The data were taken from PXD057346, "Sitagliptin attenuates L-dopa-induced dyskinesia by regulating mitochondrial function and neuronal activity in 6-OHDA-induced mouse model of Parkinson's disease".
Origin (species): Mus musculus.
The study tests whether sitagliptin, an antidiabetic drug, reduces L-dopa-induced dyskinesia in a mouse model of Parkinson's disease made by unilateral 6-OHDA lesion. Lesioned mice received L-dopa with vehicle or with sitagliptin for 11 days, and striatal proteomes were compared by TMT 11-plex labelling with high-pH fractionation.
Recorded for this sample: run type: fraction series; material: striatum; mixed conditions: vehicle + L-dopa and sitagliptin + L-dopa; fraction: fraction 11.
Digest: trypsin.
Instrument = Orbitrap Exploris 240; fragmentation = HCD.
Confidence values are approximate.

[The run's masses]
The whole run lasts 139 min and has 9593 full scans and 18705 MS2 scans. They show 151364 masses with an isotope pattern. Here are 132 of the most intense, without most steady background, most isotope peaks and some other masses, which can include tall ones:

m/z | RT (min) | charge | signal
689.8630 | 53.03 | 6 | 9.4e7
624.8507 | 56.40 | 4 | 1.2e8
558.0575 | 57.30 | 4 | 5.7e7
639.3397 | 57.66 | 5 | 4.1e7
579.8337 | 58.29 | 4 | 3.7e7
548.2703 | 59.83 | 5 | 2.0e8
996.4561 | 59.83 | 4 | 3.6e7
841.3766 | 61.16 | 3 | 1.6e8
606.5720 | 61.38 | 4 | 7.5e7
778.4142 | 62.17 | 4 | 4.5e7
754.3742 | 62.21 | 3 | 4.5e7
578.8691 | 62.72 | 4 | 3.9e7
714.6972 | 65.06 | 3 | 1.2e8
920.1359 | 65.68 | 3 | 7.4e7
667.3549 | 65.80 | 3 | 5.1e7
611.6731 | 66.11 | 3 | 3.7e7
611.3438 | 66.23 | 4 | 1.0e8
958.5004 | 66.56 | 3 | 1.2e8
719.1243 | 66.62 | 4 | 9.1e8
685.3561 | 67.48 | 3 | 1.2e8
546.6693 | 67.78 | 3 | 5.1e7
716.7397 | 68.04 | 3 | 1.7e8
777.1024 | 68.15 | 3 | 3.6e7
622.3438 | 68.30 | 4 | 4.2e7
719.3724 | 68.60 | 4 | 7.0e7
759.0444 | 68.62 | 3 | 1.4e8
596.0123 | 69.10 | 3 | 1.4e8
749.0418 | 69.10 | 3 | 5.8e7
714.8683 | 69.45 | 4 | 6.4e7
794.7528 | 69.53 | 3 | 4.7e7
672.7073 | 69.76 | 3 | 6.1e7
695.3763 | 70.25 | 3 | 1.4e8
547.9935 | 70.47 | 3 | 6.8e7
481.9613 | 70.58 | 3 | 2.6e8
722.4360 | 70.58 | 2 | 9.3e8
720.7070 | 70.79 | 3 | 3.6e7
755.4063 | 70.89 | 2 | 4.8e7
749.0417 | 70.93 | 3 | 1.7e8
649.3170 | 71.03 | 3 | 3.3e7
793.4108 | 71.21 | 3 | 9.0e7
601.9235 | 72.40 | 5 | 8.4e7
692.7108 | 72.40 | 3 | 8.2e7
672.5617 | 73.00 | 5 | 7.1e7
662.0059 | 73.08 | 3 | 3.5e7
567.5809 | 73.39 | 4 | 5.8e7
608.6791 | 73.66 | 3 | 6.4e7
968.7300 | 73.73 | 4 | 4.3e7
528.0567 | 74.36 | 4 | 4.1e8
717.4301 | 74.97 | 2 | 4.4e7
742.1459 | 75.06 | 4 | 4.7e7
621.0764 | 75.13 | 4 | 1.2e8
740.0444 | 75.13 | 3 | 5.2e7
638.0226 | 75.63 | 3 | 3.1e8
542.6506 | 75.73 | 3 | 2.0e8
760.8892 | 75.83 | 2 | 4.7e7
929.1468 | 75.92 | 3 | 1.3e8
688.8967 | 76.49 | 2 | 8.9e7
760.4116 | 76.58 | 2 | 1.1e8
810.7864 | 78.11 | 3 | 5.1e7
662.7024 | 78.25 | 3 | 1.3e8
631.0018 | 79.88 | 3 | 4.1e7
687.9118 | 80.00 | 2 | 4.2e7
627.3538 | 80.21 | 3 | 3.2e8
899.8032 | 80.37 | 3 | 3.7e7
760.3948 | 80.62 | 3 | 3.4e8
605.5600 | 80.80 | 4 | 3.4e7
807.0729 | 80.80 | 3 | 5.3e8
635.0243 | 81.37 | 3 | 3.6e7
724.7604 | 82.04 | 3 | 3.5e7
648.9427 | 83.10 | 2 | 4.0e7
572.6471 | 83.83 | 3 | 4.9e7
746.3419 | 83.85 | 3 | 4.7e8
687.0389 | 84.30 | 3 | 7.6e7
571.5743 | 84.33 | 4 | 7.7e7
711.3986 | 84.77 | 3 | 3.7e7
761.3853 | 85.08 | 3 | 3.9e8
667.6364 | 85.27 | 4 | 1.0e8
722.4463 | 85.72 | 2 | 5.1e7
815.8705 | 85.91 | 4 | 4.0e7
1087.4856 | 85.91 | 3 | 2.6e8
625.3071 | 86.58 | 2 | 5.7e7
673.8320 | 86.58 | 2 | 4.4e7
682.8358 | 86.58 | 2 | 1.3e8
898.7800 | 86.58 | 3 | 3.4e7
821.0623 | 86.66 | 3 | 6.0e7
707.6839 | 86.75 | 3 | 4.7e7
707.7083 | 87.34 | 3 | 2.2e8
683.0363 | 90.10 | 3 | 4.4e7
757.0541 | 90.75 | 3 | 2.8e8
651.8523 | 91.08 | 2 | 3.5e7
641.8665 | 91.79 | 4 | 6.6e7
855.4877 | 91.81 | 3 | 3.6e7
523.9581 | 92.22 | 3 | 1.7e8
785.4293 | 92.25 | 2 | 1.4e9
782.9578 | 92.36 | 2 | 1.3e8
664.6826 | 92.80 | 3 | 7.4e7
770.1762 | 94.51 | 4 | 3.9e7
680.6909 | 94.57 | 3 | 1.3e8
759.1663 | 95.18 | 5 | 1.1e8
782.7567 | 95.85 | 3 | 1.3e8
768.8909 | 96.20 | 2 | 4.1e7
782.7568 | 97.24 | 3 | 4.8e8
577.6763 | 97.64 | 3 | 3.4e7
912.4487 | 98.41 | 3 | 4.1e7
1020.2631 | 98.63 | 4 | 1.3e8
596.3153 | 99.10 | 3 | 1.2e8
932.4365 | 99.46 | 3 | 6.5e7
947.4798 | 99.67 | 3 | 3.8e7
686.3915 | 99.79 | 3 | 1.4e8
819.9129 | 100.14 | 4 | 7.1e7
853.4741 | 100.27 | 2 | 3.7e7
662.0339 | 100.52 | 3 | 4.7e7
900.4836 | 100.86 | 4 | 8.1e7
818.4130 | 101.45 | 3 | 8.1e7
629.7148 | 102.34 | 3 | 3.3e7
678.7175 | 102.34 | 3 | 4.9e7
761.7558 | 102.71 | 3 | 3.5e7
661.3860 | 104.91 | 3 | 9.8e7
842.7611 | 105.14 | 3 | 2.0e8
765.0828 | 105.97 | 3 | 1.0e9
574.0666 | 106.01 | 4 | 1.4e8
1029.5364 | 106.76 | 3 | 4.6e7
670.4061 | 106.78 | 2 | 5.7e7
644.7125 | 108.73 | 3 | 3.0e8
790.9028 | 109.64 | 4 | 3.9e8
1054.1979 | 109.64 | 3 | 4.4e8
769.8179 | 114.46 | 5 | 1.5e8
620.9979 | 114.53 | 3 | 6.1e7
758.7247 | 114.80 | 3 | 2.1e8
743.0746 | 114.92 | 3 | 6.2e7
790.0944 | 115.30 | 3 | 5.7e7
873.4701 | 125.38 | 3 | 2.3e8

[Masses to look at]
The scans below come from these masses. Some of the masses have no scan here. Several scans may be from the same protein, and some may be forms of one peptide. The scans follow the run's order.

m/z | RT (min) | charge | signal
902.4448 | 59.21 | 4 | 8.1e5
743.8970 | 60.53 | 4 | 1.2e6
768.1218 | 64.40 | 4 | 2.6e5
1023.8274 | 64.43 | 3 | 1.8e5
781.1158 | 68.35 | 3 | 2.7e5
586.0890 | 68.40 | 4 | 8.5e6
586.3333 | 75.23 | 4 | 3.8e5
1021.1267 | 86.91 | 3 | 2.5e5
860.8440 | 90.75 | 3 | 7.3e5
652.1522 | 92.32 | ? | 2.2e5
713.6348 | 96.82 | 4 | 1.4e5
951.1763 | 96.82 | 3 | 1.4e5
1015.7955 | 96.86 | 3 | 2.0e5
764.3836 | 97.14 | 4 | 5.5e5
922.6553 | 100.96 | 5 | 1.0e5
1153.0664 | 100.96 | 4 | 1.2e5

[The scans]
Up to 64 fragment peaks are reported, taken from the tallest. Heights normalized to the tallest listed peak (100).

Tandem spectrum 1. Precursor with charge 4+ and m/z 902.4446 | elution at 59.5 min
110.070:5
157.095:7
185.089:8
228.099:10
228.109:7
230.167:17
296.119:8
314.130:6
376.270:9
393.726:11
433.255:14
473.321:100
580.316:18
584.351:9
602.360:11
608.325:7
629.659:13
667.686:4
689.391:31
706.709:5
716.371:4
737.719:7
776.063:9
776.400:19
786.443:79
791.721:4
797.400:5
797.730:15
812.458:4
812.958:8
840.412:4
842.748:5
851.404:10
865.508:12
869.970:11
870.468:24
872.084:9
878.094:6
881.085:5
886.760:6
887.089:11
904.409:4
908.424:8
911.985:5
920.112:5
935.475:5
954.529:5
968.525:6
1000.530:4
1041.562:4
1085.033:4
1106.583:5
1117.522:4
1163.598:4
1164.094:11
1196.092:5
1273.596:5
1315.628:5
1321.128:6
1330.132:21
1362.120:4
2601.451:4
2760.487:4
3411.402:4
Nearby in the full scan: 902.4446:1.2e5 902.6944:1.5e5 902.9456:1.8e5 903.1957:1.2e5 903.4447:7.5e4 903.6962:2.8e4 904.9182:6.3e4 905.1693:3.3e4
Assignment: [TMT6plex]-YK[TMT6plex]DSAQK[TMT6plex]DDM[Oxidation]IFEDC[Carbamidomethyl]GN[Deamidated]VPSEPK[TMT6plex]
How sure: tentative, 60%
Competing matches: [TMT6plex]-YK[TMT6plex]DSAQ[Deamidated]K[TMT6plex]DDM[Oxidation]IFEDC[Carbamidomethyl]GNVPSEPK[TMT6plex] - speculative, 20%
Localization is not certain.
Peaks accounted for (best match):
110.070:5 "none"
157.095:7 "int PS-CO"
185.089:8 "int PS"
228.099:10 "none"
228.109:7 "none"
230.167:17 "whole tag"
296.119:8 "int PSE-H2O"
314.130:6 "int PSE"
376.270:9 "y1+"
393.726:11 "y5++"
433.255:14 "b3++"
473.321:100 "y2+"
580.316:18 "b9+++"
584.351:9 "y3-H2O+"
602.360:11 "y3+"
608.325:7 "none"
629.659:13 "none"
667.686:4 "none"
689.391:31 "y4+"
706.709:5 "none"
716.371:4 "int QK[TMT6plex]DD"
737.719:7 "none"
776.063:9 "none"
776.400:19 "none"
786.443:79 "y5+"
791.721:4 "none"
797.400:5 "b14+++"
797.730:15 "none"
812.458:4 "b8++"
812.958:8 "b8++ M+1"
840.412:4 "none"
842.748:5 "none"
851.404:10 "none"
865.508:12 "b3+"
869.970:11 "b9++"
870.468:24 "none"
872.084:9 "none"
878.094:6 "none"
881.085:5 "none"
886.760:6 "none"
887.089:11 "none"
904.409:4 "none"
908.424:8 "none"
911.985:5 "none"
920.112:5 "none"
935.475:5 "none"
954.529:5 "none"
968.525:6 "none"
1000.530:4 "y7+"
1041.562:4 "none"
1085.033:4 "none"
1106.583:5 "none"
1117.522:4 "none"
1163.598:4 "none"
1164.094:11 "none"
1196.092:5 "none"
1273.596:5 "none"
1315.628:5 "none"
1321.128:6 "none"
1330.132:21 "none"
1362.120:4 "none"
2601.451:4 "none"
2760.487:4 "none"
3411.402:4 "none"

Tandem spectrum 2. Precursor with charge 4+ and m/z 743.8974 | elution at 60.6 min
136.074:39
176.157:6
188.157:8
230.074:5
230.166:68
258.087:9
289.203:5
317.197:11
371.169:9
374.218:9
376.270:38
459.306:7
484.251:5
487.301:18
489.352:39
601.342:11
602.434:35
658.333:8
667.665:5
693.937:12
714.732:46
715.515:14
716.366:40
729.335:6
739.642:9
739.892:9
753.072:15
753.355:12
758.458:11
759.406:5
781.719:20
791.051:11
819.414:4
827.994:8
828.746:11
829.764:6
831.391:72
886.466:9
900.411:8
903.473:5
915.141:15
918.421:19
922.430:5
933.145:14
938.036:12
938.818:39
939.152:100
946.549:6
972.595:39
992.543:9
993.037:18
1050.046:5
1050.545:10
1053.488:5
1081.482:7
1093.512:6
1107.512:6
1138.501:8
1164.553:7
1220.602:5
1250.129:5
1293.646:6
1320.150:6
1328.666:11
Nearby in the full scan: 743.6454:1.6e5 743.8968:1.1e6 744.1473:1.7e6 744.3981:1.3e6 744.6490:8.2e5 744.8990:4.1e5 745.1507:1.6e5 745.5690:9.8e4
Assignment: [TMT6plex]-SGLNDDSYGYREGK[TMT6plex]PC[Carbamidomethyl]IIIK[TMT6plex]
How sure: firm, 99%
Competing matches: -
Peaks accounted for:
136.074:39 "imm(Y)"
176.157:6 "none"
188.157:8 "none"
230.074:5 "int ND"
230.166:68 "whole tag"
258.087:9 "int PC[Carbamidomethyl]"
289.203:5 "a1+"
317.197:11 "b1+"
371.169:9 "int PC[Carbamidomethyl]I"
374.218:9 "b2+"
376.270:38 "y1+"
459.306:7 "a3+"
484.251:5 "int PC[Carbamidomethyl]II"
487.301:18 "b3+"
489.352:39 "y2+"
601.342:11 "b4+"
602.434:35 "y3+"
658.333:8 "none"
667.665:5 "b14+++"
693.937:12 "y8++"
714.732:46 "y14+++"
715.515:14 "y4+"
716.366:40 "b5+"
729.335:6 "b11++"
739.642:9 "p-NH3++++"
739.892:9 "p-NH3++++ M+1"
753.072:15 "y15+++"
753.355:12 "b16+++"
758.458:11 "y9++"
759.406:5 "none"
781.719:20 "none"
791.051:11 "b17+++"
819.414:4 "none"
827.994:8 "y10-NH3++"
828.746:11 "b18+++"
829.764:6 "none"
831.391:72 "b6+"
886.466:9 "none"
900.411:8 "b7-H2O+"
903.473:5 "none"
915.141:15 "none"
918.421:19 "b7+"
922.430:5 "none"
933.145:14 "none"
938.036:12 "y12-NH3++"
938.818:39 "none"
939.152:100 "none"
946.549:6 "y12++"
972.595:39 "y6+"
992.543:9 "none"
993.037:18 "none"
1050.046:5 "none"
1050.545:10 "none"
1053.488:5 "a8+"
1081.482:7 "b8+"
1093.512:6 "none"
1107.512:6 "none"
1138.501:8 "b9+"
1164.553:7 "none"
1220.602:5 "none"
1250.129:5 "none"
1293.646:6 "none"
1320.150:6 "none"
1328.666:11 "none"

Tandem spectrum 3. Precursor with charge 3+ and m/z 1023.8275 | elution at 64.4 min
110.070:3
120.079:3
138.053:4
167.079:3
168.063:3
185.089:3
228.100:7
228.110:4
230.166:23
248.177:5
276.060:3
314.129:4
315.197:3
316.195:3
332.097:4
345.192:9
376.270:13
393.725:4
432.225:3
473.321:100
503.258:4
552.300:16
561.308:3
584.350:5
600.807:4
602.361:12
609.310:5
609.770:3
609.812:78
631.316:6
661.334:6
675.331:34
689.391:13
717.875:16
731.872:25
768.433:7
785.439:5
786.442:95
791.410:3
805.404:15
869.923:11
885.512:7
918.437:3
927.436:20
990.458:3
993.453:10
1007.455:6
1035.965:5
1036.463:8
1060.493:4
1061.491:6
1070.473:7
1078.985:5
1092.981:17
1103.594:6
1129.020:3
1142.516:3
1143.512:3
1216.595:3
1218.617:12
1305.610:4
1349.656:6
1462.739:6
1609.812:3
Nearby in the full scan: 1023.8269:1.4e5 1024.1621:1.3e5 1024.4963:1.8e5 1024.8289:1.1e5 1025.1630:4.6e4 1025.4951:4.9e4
Assignment: [TMT6plex]-DSAQK[TMT6plex]DDMIFEDC[Carbamidomethyl]GNVPSEPK[TMT6plex]
How sure: firm, 99%
Competing matches: -
Peaks accounted for:
110.070:3 "none"
120.079:3 "imm(F)"
138.053:4 "none"
167.079:3 "int PS-H2O"
168.063:3 "none"
185.089:3 "int PS"
228.100:7 "none"
228.110:4 "none"
230.166:23 "whole tag"
248.177:5 "none"
276.060:3 "int DC[Carbamidomethyl]"
314.129:4 "int PSE"
315.197:3 "none"
316.195:3 "none"
332.097:4 "int C[Carbamidomethyl]GN"
345.192:9 "b1+"
376.270:13 "y1+"
393.725:4 "y5++"
432.225:3 "b2+"
473.321:100 "y2+"
503.258:4 "b3+"
552.300:16 "b6++"
561.308:3 "none"
584.350:5 "y3-H2O+"
600.807:4 "b7-H2O++"
602.361:12 "y3+"
609.310:5 "none"
609.770:3 "none"
609.812:78 "b7++"
631.316:6 "b4+"
661.334:6 "none"
675.331:34 "b8++"
689.391:13 "y4+"
717.875:16 "none"
731.872:25 "b9++"
768.433:7 "y5-H2O+"
785.439:5 "none"
786.442:95 "y5+"
791.410:3 "none"
805.404:15 "b10++"
869.923:11 "b11++"
885.512:7 "y6+"
918.437:3 "b12-H2O++"
927.436:20 "b12++"
990.458:3 "none"
993.453:10 "none"
1007.455:6 "b13++"
1035.965:5 "b14++"
1036.463:8 "b14++ M+1"
1060.493:4 "none"
1061.491:6 "none"
1070.473:7 "none"
1078.985:5 "none"
1092.981:17 "b15++"
1103.594:6 "b6+"
1129.020:3 "none"
1142.516:3 "b16++"
1143.512:3 "none"
1216.595:3 "y9+"
1218.617:12 "b7+"
1305.610:4 "none"
1349.656:6 "b8+"
1462.739:6 "b9+"
1609.812:3 "b10+"

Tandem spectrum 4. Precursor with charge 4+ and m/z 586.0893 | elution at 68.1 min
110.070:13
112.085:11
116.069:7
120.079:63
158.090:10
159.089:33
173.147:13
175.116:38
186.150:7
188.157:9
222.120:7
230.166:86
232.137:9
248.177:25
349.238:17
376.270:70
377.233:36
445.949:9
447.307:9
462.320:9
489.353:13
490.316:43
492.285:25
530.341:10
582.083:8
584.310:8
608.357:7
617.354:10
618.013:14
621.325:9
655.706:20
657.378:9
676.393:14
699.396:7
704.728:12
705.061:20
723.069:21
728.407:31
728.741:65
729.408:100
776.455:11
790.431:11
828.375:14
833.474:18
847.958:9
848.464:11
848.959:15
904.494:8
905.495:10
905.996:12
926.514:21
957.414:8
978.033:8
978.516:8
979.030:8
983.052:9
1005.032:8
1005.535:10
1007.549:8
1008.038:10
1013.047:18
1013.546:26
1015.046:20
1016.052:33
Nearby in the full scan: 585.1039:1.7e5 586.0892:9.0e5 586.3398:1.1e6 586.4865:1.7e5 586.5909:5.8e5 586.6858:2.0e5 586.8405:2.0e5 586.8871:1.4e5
Assignment: [TMT6plex]-FIWNSEK[TMT6plex]K[TMT6plex]EFLGR
How sure: firm, 99%
Competing matches: -
Peaks accounted for:
110.070:13 "none"
112.085:11 "imm(R-NH3)"
116.069:7 "none"
120.079:63 "imm(F)"
158.090:10 "y1-NH3+"
159.089:33 "imm(W)"
173.147:13 "none"
175.116:38 "y1+"
186.150:7 "none"
188.157:9 "none"
222.120:7 "none"
230.166:86 "whole tag"
232.137:9 "y2+"
248.177:25 "none"
349.238:17 "a1+"
376.270:70 "none"
377.233:36 "b1+"
445.949:9 "y7+++"
447.307:9 "none"
462.320:9 "a2+"
489.353:13 "none"
490.316:43 "b2+"
492.285:25 "y4+"
530.341:10 "none"
582.083:8 "none"
584.310:8 "none"
608.357:7 "none"
617.354:10 "b9+++"
618.013:14 "y11+++"
621.325:9 "y5+"
655.706:20 "y12+++"
657.378:9 "none"
676.393:14 "b3+"
699.396:7 "none"
704.728:12 "none"
705.061:20 "none"
723.069:21 "none"
728.407:31 "none"
728.741:65 "none"
729.408:100 "none"
776.455:11 "y9++"
790.431:11 "b4+"
828.375:14 "none"
833.474:18 "y10++"
847.958:9 "none"
848.464:11 "none"
848.959:15 "none"
904.494:8 "none"
905.495:10 "none"
905.996:12 "none"
926.514:21 "y11++"
957.414:8 "none"
978.033:8 "none"
978.516:8 "none"
979.030:8 "none"
983.052:9 "y12++"
1005.032:8 "none"
1005.535:10 "none"
1007.549:8 "none"
1008.038:10 "none"
1013.047:18 "none"
1013.546:26 "none"
1015.046:20 "none"
1016.052:33 "none"

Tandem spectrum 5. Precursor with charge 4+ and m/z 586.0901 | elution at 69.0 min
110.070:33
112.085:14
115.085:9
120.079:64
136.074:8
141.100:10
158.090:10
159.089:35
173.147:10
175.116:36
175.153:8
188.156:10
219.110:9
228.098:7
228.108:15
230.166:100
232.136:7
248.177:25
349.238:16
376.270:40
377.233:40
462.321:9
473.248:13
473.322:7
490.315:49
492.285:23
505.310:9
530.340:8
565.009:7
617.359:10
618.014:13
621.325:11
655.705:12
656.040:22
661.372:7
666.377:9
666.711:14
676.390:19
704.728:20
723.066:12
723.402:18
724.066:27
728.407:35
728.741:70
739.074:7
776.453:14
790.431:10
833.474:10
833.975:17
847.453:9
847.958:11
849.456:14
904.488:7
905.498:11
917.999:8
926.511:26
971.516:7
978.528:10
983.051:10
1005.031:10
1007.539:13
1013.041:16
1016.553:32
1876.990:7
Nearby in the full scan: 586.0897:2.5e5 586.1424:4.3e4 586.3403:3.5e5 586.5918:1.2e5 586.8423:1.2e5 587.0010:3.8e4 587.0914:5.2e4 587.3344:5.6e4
The same precursor as scan 4. Recurring here: scan 4's y4+, y5+, y9++, y10++, y11++, y11+++, y12++ and y12+++.
Assignment: [TMT6plex]-FIWNSEK[TMT6plex]K[TMT6plex]EFLGR
How sure: firm, 99%
Competing matches: -
Peaks accounted for:
110.070:33 "none"
112.085:14 "imm(R-NH3)"
115.085:9 "none"
120.079:64 "imm(F)"
136.074:8 "none"
141.100:10 "none"
158.090:10 "y1-NH3+"
159.089:35 "imm(W)"
173.147:10 "none"
175.116:36 "y1+"
175.153:8 "none"
188.156:10 "none"
219.110:9 "none"
228.098:7 "none"
228.108:15 "none"
230.166:100 "whole tag"
232.136:7 "y2+"
248.177:25 "none"
349.238:16 "a1+"
376.270:40 "none"
377.233:40 "b1+"
462.321:9 "a2+"
473.248:13 "none"
473.322:7 "none"
490.315:49 "b2+"
492.285:23 "y4+"
505.310:9 "none"
530.340:8 "none"
565.009:7 "none"
617.359:10 "b9+++"
618.014:13 "y11+++"
621.325:11 "y5+"
655.705:12 "y12+++"
656.040:22 "y12+++ M+1"
661.372:7 "none"
666.377:9 "b10+++"
666.711:14 "b10+++ M+1"
676.390:19 "b3+"
704.728:20 "none"
723.066:12 "none"
723.402:18 "none"
724.066:27 "none"
728.407:35 "none"
728.741:70 "none"
739.074:7 "none"
776.453:14 "y9++"
790.431:10 "b4+"
833.474:10 "y10++"
833.975:17 "y10++ M+1"
847.453:9 "none"
847.958:11 "none"
849.456:14 "none"
904.488:7 "none"
905.498:11 "none"
917.999:8 "y11-NH3++"
926.511:26 "y11++"
971.516:7 "none"
978.528:10 "none"
983.051:10 "y12++"
1005.031:10 "none"
1007.539:13 "none"
1013.041:16 "none"
1016.553:32 "none"
1876.990:7 "none"

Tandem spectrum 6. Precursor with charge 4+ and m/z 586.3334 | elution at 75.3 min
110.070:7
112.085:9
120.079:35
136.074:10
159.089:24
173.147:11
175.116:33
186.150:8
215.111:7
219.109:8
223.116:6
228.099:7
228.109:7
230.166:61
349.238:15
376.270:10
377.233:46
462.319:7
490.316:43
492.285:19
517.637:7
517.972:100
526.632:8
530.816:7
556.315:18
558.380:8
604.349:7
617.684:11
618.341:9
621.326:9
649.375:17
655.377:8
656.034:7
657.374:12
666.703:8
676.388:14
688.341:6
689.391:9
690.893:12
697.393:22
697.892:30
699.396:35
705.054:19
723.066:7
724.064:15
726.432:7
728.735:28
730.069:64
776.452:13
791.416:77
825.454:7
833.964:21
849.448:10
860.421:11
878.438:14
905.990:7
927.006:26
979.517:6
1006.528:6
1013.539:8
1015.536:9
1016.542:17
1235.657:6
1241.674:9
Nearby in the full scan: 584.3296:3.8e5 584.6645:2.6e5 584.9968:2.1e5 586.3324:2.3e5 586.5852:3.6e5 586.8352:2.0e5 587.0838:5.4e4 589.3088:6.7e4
Against scan 5, the neutral mass is about 0.97 Da heavier. The peaks in common include that scan's b1+, b2+, b3+, y1+, y4+, y5+ and y9++. Shifted by that mass, divided by the ion's charge: scan 5's b4+ to 791.416, b9+++ to 617.684, b10+++ to 666.703, y10++ to 833.964, y11++ to 927.006.
Assignment: [TMT6plex]-FIWN[Deamidated]SEK[TMT6plex]K[TMT6plex]EFLGR
How sure: firm, 99%
Competing matches: -
Peaks accounted for:
110.070:7 "none"
112.085:9 "imm(R-NH3)"
120.079:35 "imm(F)"
136.074:10 "none"
159.089:24 "imm(W)"
173.147:11 "none"
175.116:33 "y1+"
186.150:8 "none"
215.111:7 "y2-NH3+"
219.109:8 "none"
223.116:6 "none"
228.099:7 "none"
228.109:7 "none"
230.166:61 "whole tag"
349.238:15 "a1+"
376.270:10 "none"
377.233:46 "b1+"
462.319:7 "a2+"
490.316:43 "b2+"
492.285:19 "y4+"
517.637:7 "none"
517.972:100 "y9+++"
526.632:8 "none"
530.816:7 "none"
556.315:18 "y10+++"
558.380:8 "none"
604.349:7 "none"
617.684:11 "b9+++"
618.341:9 "y11+++"
621.326:9 "y5+"
649.375:17 "none"
655.377:8 "none"
656.034:7 "y12+++"
657.374:12 "none"
666.703:8 "b10+++"
676.388:14 "b3+"
688.341:6 "none"
689.391:9 "none"
690.893:12 "none"
697.393:22 "none"
697.892:30 "none"
699.396:35 "none"
705.054:19 "none"
723.066:7 "none"
724.064:15 "none"
726.432:7 "none"
728.735:28 "none"
730.069:64 "none"
776.452:13 "y9++"
791.416:77 "b4+"
825.454:7 "y10-NH3++"
833.964:21 "y10++"
849.448:10 "none"
860.421:11 "none"
878.438:14 "none"
905.990:7 "none"
927.006:26 "y11++"
979.517:6 "none"
1006.528:6 "none"
1013.539:8 "none"
1015.536:9 "none"
1016.542:17 "none"
1235.657:6 "none"
1241.674:9 "none"

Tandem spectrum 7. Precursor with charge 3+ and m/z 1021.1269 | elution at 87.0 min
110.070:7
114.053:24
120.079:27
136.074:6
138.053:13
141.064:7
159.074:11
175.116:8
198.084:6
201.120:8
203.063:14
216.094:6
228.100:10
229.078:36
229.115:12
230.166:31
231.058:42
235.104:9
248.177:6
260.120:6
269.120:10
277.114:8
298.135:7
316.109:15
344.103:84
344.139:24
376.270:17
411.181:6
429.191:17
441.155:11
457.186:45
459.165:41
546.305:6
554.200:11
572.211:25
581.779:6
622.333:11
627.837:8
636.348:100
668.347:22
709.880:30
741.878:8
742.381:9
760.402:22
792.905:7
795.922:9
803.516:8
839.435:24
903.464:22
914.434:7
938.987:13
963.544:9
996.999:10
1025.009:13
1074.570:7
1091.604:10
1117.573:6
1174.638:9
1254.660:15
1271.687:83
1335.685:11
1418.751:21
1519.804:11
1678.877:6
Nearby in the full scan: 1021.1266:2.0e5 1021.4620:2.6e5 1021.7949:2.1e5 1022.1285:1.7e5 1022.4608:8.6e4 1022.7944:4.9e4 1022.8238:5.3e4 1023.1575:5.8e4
Assignment: [Acetyl]-ADDLDFETGDAGASATFPM[Oxidation]QC[Carbamidomethyl]SALRK[TMT6plex]
How sure: good, 90%
Competing matches: -
Peaks accounted for:
110.070:7 "none"
114.053:24 "b1+"
120.079:27 "imm(F)"
136.074:6 "none"
138.053:13 "none"
141.064:7 "none"
159.074:11 "none"
175.116:8 "none"
198.084:6 "int GAS-H2O"
201.120:8 "none"
203.063:14 "none"
216.094:6 "int GAS"
228.100:10 "none"
229.078:36 "b2+"
229.115:12 "none"
230.166:31 "whole tag"
231.058:42 "none"
235.104:9 "none"
248.177:6 "none"
260.120:6 "int SAT"
269.120:10 "none"
277.114:8 "none"
298.135:7 "none"
316.109:15 "a3+"
344.103:84 "b3+"
344.139:24 "int DDL"
376.270:17 "y1+"
411.181:6 "none"
429.191:17 "a4+"
441.155:11 "none"
457.186:45 "b4+"
459.165:41 "int DDLD"
546.305:6 "y7++"
554.200:11 "b5-H2O+"
572.211:25 "b5+"
581.779:6 "none"
622.333:11 "none"
627.837:8 "none"
636.348:100 "y9-CH4SO++"
668.347:22 "y9++"
709.880:30 "y10-CH4SO++"
741.878:8 "y10++"
742.381:9 "y10++ M+1"
760.402:22 "none"
792.905:7 "none"
795.922:9 "none"
803.516:8 "y5+"
839.435:24 "none"
903.464:22 "none"
914.434:7 "none"
938.987:13 "none"
963.544:9 "y6+"
996.999:10 "none"
1025.009:13 "none"
1074.570:7 "y7-NH3+"
1091.604:10 "y7+"
1117.573:6 "none"
1174.638:9 "y8-CH4SO+"
1254.660:15 "none"
1271.687:83 "y9-CH4SO+"
1335.685:11 "y9+"
1418.751:21 "y10-CH4SO+"
1519.804:11 "y11-CH4SO+"
1678.877:6 "none"

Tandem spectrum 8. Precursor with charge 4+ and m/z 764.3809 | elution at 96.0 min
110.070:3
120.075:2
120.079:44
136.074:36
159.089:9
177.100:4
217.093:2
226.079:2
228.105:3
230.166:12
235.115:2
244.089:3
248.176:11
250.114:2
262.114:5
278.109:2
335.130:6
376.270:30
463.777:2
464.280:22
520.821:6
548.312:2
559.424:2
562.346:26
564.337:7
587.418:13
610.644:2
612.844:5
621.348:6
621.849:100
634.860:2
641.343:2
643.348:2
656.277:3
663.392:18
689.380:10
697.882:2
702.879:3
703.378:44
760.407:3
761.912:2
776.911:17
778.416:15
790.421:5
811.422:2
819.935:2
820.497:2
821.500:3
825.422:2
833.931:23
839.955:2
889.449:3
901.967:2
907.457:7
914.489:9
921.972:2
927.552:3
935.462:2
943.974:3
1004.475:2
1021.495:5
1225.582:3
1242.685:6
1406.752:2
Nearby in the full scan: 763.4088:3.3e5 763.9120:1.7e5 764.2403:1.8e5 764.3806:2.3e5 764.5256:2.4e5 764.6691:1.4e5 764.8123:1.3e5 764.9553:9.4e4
Assignment: [TMT6plex]-K[TMT6plex]PGADLSDYFNYGFNEDTWK[TMT6plex]
How sure: firm, 99%
Competing matches: -
Peaks accounted for:
110.070:3 "none"
120.075:2 "none"
120.079:44 "imm(F)"
136.074:36 "imm(Y)"
159.089:9 "imm(W)"
177.100:4 "none"
217.093:2 "none"
226.079:2 "int NE-H2O"
228.105:3 "none"
230.166:12 "whole tag"
235.115:2 "none"
244.089:3 "int NE"
248.176:11 "none"
250.114:2 "int NY-CO"
262.114:5 "int FN"
278.109:2 "int NY"
335.130:6 "int NYG"
376.270:30 "y1+"
463.777:2 "none"
464.280:22 "b5++"
520.821:6 "b6++"
548.312:2 "none"
559.424:2 "a1+"
562.346:26 "y2+"
564.337:7 "b7++"
587.418:13 "b1+"
610.644:2 "none"
612.844:5 "b8-H2O++"
621.348:6 "none"
621.849:100 "b8++"
634.860:2 "none"
641.343:2 "none"
643.348:2 "none"
656.277:3 "none"
663.392:18 "y3+"
689.380:10 "none"
697.882:2 "none"
702.879:3 "none"
703.378:44 "b9++"
760.407:3 "y4-H2O+"
761.912:2 "none"
776.911:17 "b10++"
778.416:15 "y4+"
790.421:5 "none"
811.422:2 "none"
819.935:2 "none"
820.497:2 "none"
821.500:3 "none"
825.422:2 "b11-NH3++"
833.931:23 "b11++"
839.955:2 "none"
889.449:3 "y5-H2O+"
901.967:2 "none"
907.457:7 "y5+"
914.489:9 "none"
921.972:2 "none"
927.552:3 "b5+"
935.462:2 "b13-NH3++"
943.974:3 "b13++"
1004.475:2 "y6-NH3+"
1021.495:5 "y6+"
1225.582:3 "y8+"
1242.685:6 "b8+"
1406.752:2 "none"

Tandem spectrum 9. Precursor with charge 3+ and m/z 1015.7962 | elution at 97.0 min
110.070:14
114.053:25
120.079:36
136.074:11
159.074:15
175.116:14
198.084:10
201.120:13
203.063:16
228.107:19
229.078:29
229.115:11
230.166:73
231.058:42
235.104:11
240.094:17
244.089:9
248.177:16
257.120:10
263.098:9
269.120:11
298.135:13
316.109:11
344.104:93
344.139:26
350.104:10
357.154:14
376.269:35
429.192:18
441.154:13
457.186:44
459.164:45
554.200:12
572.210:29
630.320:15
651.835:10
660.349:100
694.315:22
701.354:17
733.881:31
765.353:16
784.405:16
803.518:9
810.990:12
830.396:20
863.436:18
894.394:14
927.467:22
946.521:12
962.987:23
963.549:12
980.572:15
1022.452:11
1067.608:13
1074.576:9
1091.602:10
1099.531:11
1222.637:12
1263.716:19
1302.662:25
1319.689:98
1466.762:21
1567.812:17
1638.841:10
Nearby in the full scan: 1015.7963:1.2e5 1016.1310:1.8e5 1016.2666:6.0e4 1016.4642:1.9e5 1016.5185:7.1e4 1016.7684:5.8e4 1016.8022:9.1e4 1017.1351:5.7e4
Against scan 7, this peptide measures about 15.99 Da lighter. The peaks in common include that scan's b2+, b3+, b4+, b5+, y1+, y5+, y6+ and y7+. Shifted by that mass, divided by the ion's charge: scan 7's y9+ to 1319.689, y9++ to 660.349, y10++ to 733.881.
Assignment: [Acetyl]-ADDLDFETGDAGASATFPMQC[Carbamidomethyl]SALRK[TMT6plex]
How sure: firm, 99%
Competing matches: -
Peaks accounted for:
110.070:14 "none"
114.053:25 "b1+"
120.079:36 "imm(F)"
136.074:11 "none"
159.074:15 "int TG"
175.116:14 "none"
198.084:10 "none"
201.120:13 "int DL-CO"
203.063:16 "int DD-CO"
228.107:19 "none"
229.078:29 "b2+"
229.115:11 "int DL"
230.166:73 "whole tag"
231.058:42 "int DD"
235.104:11 "int DF-CO"
240.094:17 "none"
244.089:9 "int GDA"
248.177:16 "none"
257.120:10 "none"
263.098:9 "int DF"
269.120:11 "none"
298.135:13 "none"
316.109:11 "a3+"
344.104:93 "b3+"
344.139:26 "int DDL"
350.104:10 "none"
357.154:14 "int PMQ"
376.269:35 "y1+"
429.192:18 "a4+"
441.154:13 "none"
457.186:44 "b4+"
459.164:45 "int DDLD"
554.200:12 "b5-H2O+"
572.210:29 "b5+"
630.320:15 "none"
651.835:10 "y9-NH3++"
660.349:100 "y9++"
694.315:22 "none"
701.354:17 "none"
733.881:31 "y10++"
765.353:16 "none"
784.405:16 "y11++"
803.518:9 "y5+"
810.990:12 "none"
830.396:20 "none"
863.436:18 "y13++"
894.394:14 "none"
927.467:22 "y15++"
946.521:12 "y6-NH3+"
962.987:23 "y16++"
963.549:12 "y6+"
980.572:15 "none"
1022.452:11 "none"
1067.608:13 "none"
1074.576:9 "y7-NH3+"
1091.602:10 "y7+"
1099.531:11 "y19++"
1222.637:12 "y8+"
1263.716:19 "none"
1302.662:25 "y9-NH3+"
1319.689:98 "y9+"
1466.762:21 "y10+"
1567.812:17 "y11+"
1638.841:10 "y12+"

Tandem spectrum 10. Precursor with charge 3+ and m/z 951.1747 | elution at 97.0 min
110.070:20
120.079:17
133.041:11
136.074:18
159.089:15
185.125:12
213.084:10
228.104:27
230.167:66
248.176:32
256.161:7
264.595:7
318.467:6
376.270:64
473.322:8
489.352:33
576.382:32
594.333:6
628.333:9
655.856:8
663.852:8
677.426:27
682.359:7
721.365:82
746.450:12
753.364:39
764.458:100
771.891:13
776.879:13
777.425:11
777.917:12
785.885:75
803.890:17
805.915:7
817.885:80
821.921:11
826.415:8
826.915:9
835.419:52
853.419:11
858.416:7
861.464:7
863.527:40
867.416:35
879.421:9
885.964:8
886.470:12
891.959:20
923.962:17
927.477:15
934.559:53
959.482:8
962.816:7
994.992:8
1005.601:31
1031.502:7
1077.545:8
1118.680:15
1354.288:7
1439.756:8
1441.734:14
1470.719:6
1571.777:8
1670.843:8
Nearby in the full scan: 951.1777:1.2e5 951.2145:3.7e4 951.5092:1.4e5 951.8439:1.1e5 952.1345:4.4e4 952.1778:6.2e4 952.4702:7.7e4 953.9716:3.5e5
Assignment: [TMT6plex]-LLRM[Oxidation]ESEQSADEVLAAVSTSLK[TMT6plex]
How sure: firm, 99%
Competing matches: -
Peaks accounted for:
110.070:20 "none"
120.079:17 "none"
133.041:11 "none"
136.074:18 "none"
159.089:15 "none"
185.125:12 "int LA"
213.084:10 "none"
228.104:27 "none"
230.167:66 "whole tag"
248.176:32 "none"
256.161:7 "int LAA"
264.595:7 "none"
318.467:6 "none"
376.270:64 "y1+"
473.322:8 "none"
489.352:33 "y2+"
576.382:32 "y3+"
594.333:6 "none"
628.333:9 "none"
655.856:8 "none"
663.852:8 "none"
677.426:27 "y4+"
682.359:7 "none"
721.365:82 "none"
746.450:12 "y5-H2O+"
753.364:39 "b11++"
764.458:100 "y5+"
771.891:13 "none"
776.879:13 "none"
777.425:11 "none"
777.917:12 "none"
785.885:75 "none"
803.890:17 "none"
805.915:7 "none"
817.885:80 "b12++"
821.921:11 "none"
826.415:8 "none"
826.915:9 "none"
835.419:52 "none"
853.419:11 "none"
858.416:7 "b13-H2O++"
861.464:7 "none"
863.527:40 "y6+"
867.416:35 "b13++"
879.421:9 "none"
885.964:8 "none"
886.470:12 "none"
891.959:20 "none"
923.962:17 "b14++"
927.477:15 "none"
934.559:53 "y7+"
959.482:8 "b15++"
962.816:7 "none"
994.992:8 "b16++"
1005.601:31 "y8+"
1031.502:7 "none"
1077.545:8 "none"
1118.680:15 "y9+"
1354.288:7 "none"
1439.756:8 "none"
1441.734:14 "b11-CH4SO+"
1470.719:6 "none"
1571.777:8 "none"
1670.843:8 "none"

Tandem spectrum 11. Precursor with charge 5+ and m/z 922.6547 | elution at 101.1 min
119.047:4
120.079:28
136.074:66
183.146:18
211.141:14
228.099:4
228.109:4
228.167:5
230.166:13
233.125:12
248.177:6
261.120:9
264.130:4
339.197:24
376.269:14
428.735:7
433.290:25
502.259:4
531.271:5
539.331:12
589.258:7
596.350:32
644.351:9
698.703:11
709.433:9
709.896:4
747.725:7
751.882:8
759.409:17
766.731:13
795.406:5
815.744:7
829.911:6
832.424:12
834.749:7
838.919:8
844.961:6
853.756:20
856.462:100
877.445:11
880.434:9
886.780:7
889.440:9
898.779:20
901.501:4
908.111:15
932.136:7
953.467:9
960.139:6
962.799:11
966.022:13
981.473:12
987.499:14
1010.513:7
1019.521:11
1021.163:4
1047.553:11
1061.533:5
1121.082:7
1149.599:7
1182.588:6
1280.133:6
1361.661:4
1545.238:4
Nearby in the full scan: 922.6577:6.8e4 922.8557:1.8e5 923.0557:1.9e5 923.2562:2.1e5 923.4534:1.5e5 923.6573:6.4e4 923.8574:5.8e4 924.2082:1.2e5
Assignment: [TMT6plex]-DEDK[TMT6plex]DK[TMT6plex]VGNIEYFGM[Oxidation]GGYYGFPLQYYPYYGK[TMT6plex]
How sure: firm, 99%
Competing matches: -
Peaks accounted for:
119.047:4 "none"
120.079:28 "imm(F)"
136.074:66 "imm(Y)"
183.146:18 "int PL-CO"
211.141:14 "int PL"
228.099:4 "none"
228.109:4 "none"
228.167:5 "none"
230.166:13 "whole tag"
233.125:12 "int YP-CO"
248.177:6 "none"
261.120:9 "int YP"
264.130:4 "none"
339.197:24 "int PLQ"
376.269:14 "y1+"
428.735:7 "y5++"
433.290:25 "y2+"
502.259:4 "int PLQY"
531.271:5 "b5++"
539.331:12 "none"
589.258:7 "b3+"
596.350:32 "y3+"
644.351:9 "b11+++"
698.703:11 "b12+++"
709.433:9 "none"
709.896:4 "b6++"
747.725:7 "b13+++"
751.882:8 "none"
759.409:17 "y4+"
766.731:13 "b14+++"
795.406:5 "none"
815.744:7 "b15+++"
829.911:6 "none"
832.424:12 "none"
834.749:7 "b16+++"
838.919:8 "none"
844.961:6 "b9++"
853.756:20 "b17+++"
856.462:100 "y5+"
877.445:11 "none"
880.434:9 "none"
886.780:7 "none"
889.440:9 "none"
898.779:20 "none"
901.501:4 "b10++"
908.111:15 "b18+++"
932.136:7 "none"
953.467:9 "none"
960.139:6 "none"
962.799:11 "none"
966.022:13 "b11++"
981.473:12 "b20+++"
987.499:14 "none"
1010.513:7 "none"
1019.521:11 "y6+"
1021.163:4 "none"
1047.553:11 "b12++"
1061.533:5 "b5+"
1121.082:7 "b13++"
1149.599:7 "b14++"
1182.588:6 "y7+"
1280.133:6 "b17++"
1361.661:4 "b18++"
1545.238:4 "b21++"

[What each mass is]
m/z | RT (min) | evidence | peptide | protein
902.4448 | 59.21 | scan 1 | [TMT6plex]-YK[TMT6plex]DSAQK[TMT6plex]DDM[Oxidation]IFEDC[Carbamidomethyl]GN[Deamidated]VPSEPK[TMT6plex] (uncertain) | Atp1b1, if the peptide is right
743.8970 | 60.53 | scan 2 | [TMT6plex]-SGLNDDSYGYREGK[TMT6plex]PC[Carbamidomethyl]IIIK[TMT6plex] | Atp1b1
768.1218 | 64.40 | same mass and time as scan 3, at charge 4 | [TMT6plex]-DSAQK[TMT6plex]DDMIFEDC[Carbamidomethyl]GNVPSEPK[TMT6plex] | Atp1b1
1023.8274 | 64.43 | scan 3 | [TMT6plex]-DSAQK[TMT6plex]DDMIFEDC[Carbamidomethyl]GNVPSEPK[TMT6plex] | Atp1b1
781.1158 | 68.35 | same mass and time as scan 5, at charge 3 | [TMT6plex]-FIWNSEK[TMT6plex]K[TMT6plex]EFLGR | Atp1b1
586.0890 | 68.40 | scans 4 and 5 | [TMT6plex]-FIWNSEK[TMT6plex]K[TMT6plex]EFLGR | Atp1b1
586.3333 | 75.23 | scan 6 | [TMT6plex]-FIWN[Deamidated]SEK[TMT6plex]K[TMT6plex]EFLGR | Atp1b1
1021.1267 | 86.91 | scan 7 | [Acetyl]-ADDLDFETGDAGASATFPM[Oxidation]QC[Carbamidomethyl]SALRK[TMT6plex] | Eif5a
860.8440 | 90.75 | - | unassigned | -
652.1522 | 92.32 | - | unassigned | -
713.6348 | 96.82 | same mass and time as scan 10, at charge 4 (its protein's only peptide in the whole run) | [TMT6plex]-LLRM[Oxidation]ESEQSADEVLAAVSTSLK[TMT6plex] | Entpd1 (rests on one peptide)
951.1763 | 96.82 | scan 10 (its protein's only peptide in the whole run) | [TMT6plex]-LLRM[Oxidation]ESEQSADEVLAAVSTSLK[TMT6plex] | Entpd1 (rests on one peptide)
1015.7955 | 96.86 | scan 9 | [Acetyl]-ADDLDFETGDAGASATFPMQC[Carbamidomethyl]SALRK[TMT6plex] | Eif5a
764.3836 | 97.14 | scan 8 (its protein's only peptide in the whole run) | [TMT6plex]-K[TMT6plex]PGADLSDYFNYGFNEDTWK[TMT6plex] | Fip1l1 (rests on one peptide)
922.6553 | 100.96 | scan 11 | [TMT6plex]-DEDK[TMT6plex]DK[TMT6plex]VGNIEYFGM[Oxidation]GGYYGFPLQYYPYYGK[TMT6plex] | Atp1b1
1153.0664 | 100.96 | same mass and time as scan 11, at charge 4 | [TMT6plex]-DEDK[TMT6plex]DK[TMT6plex]VGNIEYFGM[Oxidation]GGYYGFPLQYYPYYGK[TMT6plex] | Atp1b1

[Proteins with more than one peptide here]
- Scans 2, 3, 4, 5, 6 and 11: 4 peptides of Sodium/potassium-transporting ATPase subunit beta-1 (Atp1b1, P14094). These scans cover residues 15-27, 114-134, 160-179 and 219-249 of its 304 residues. Scan 1 may belong here too.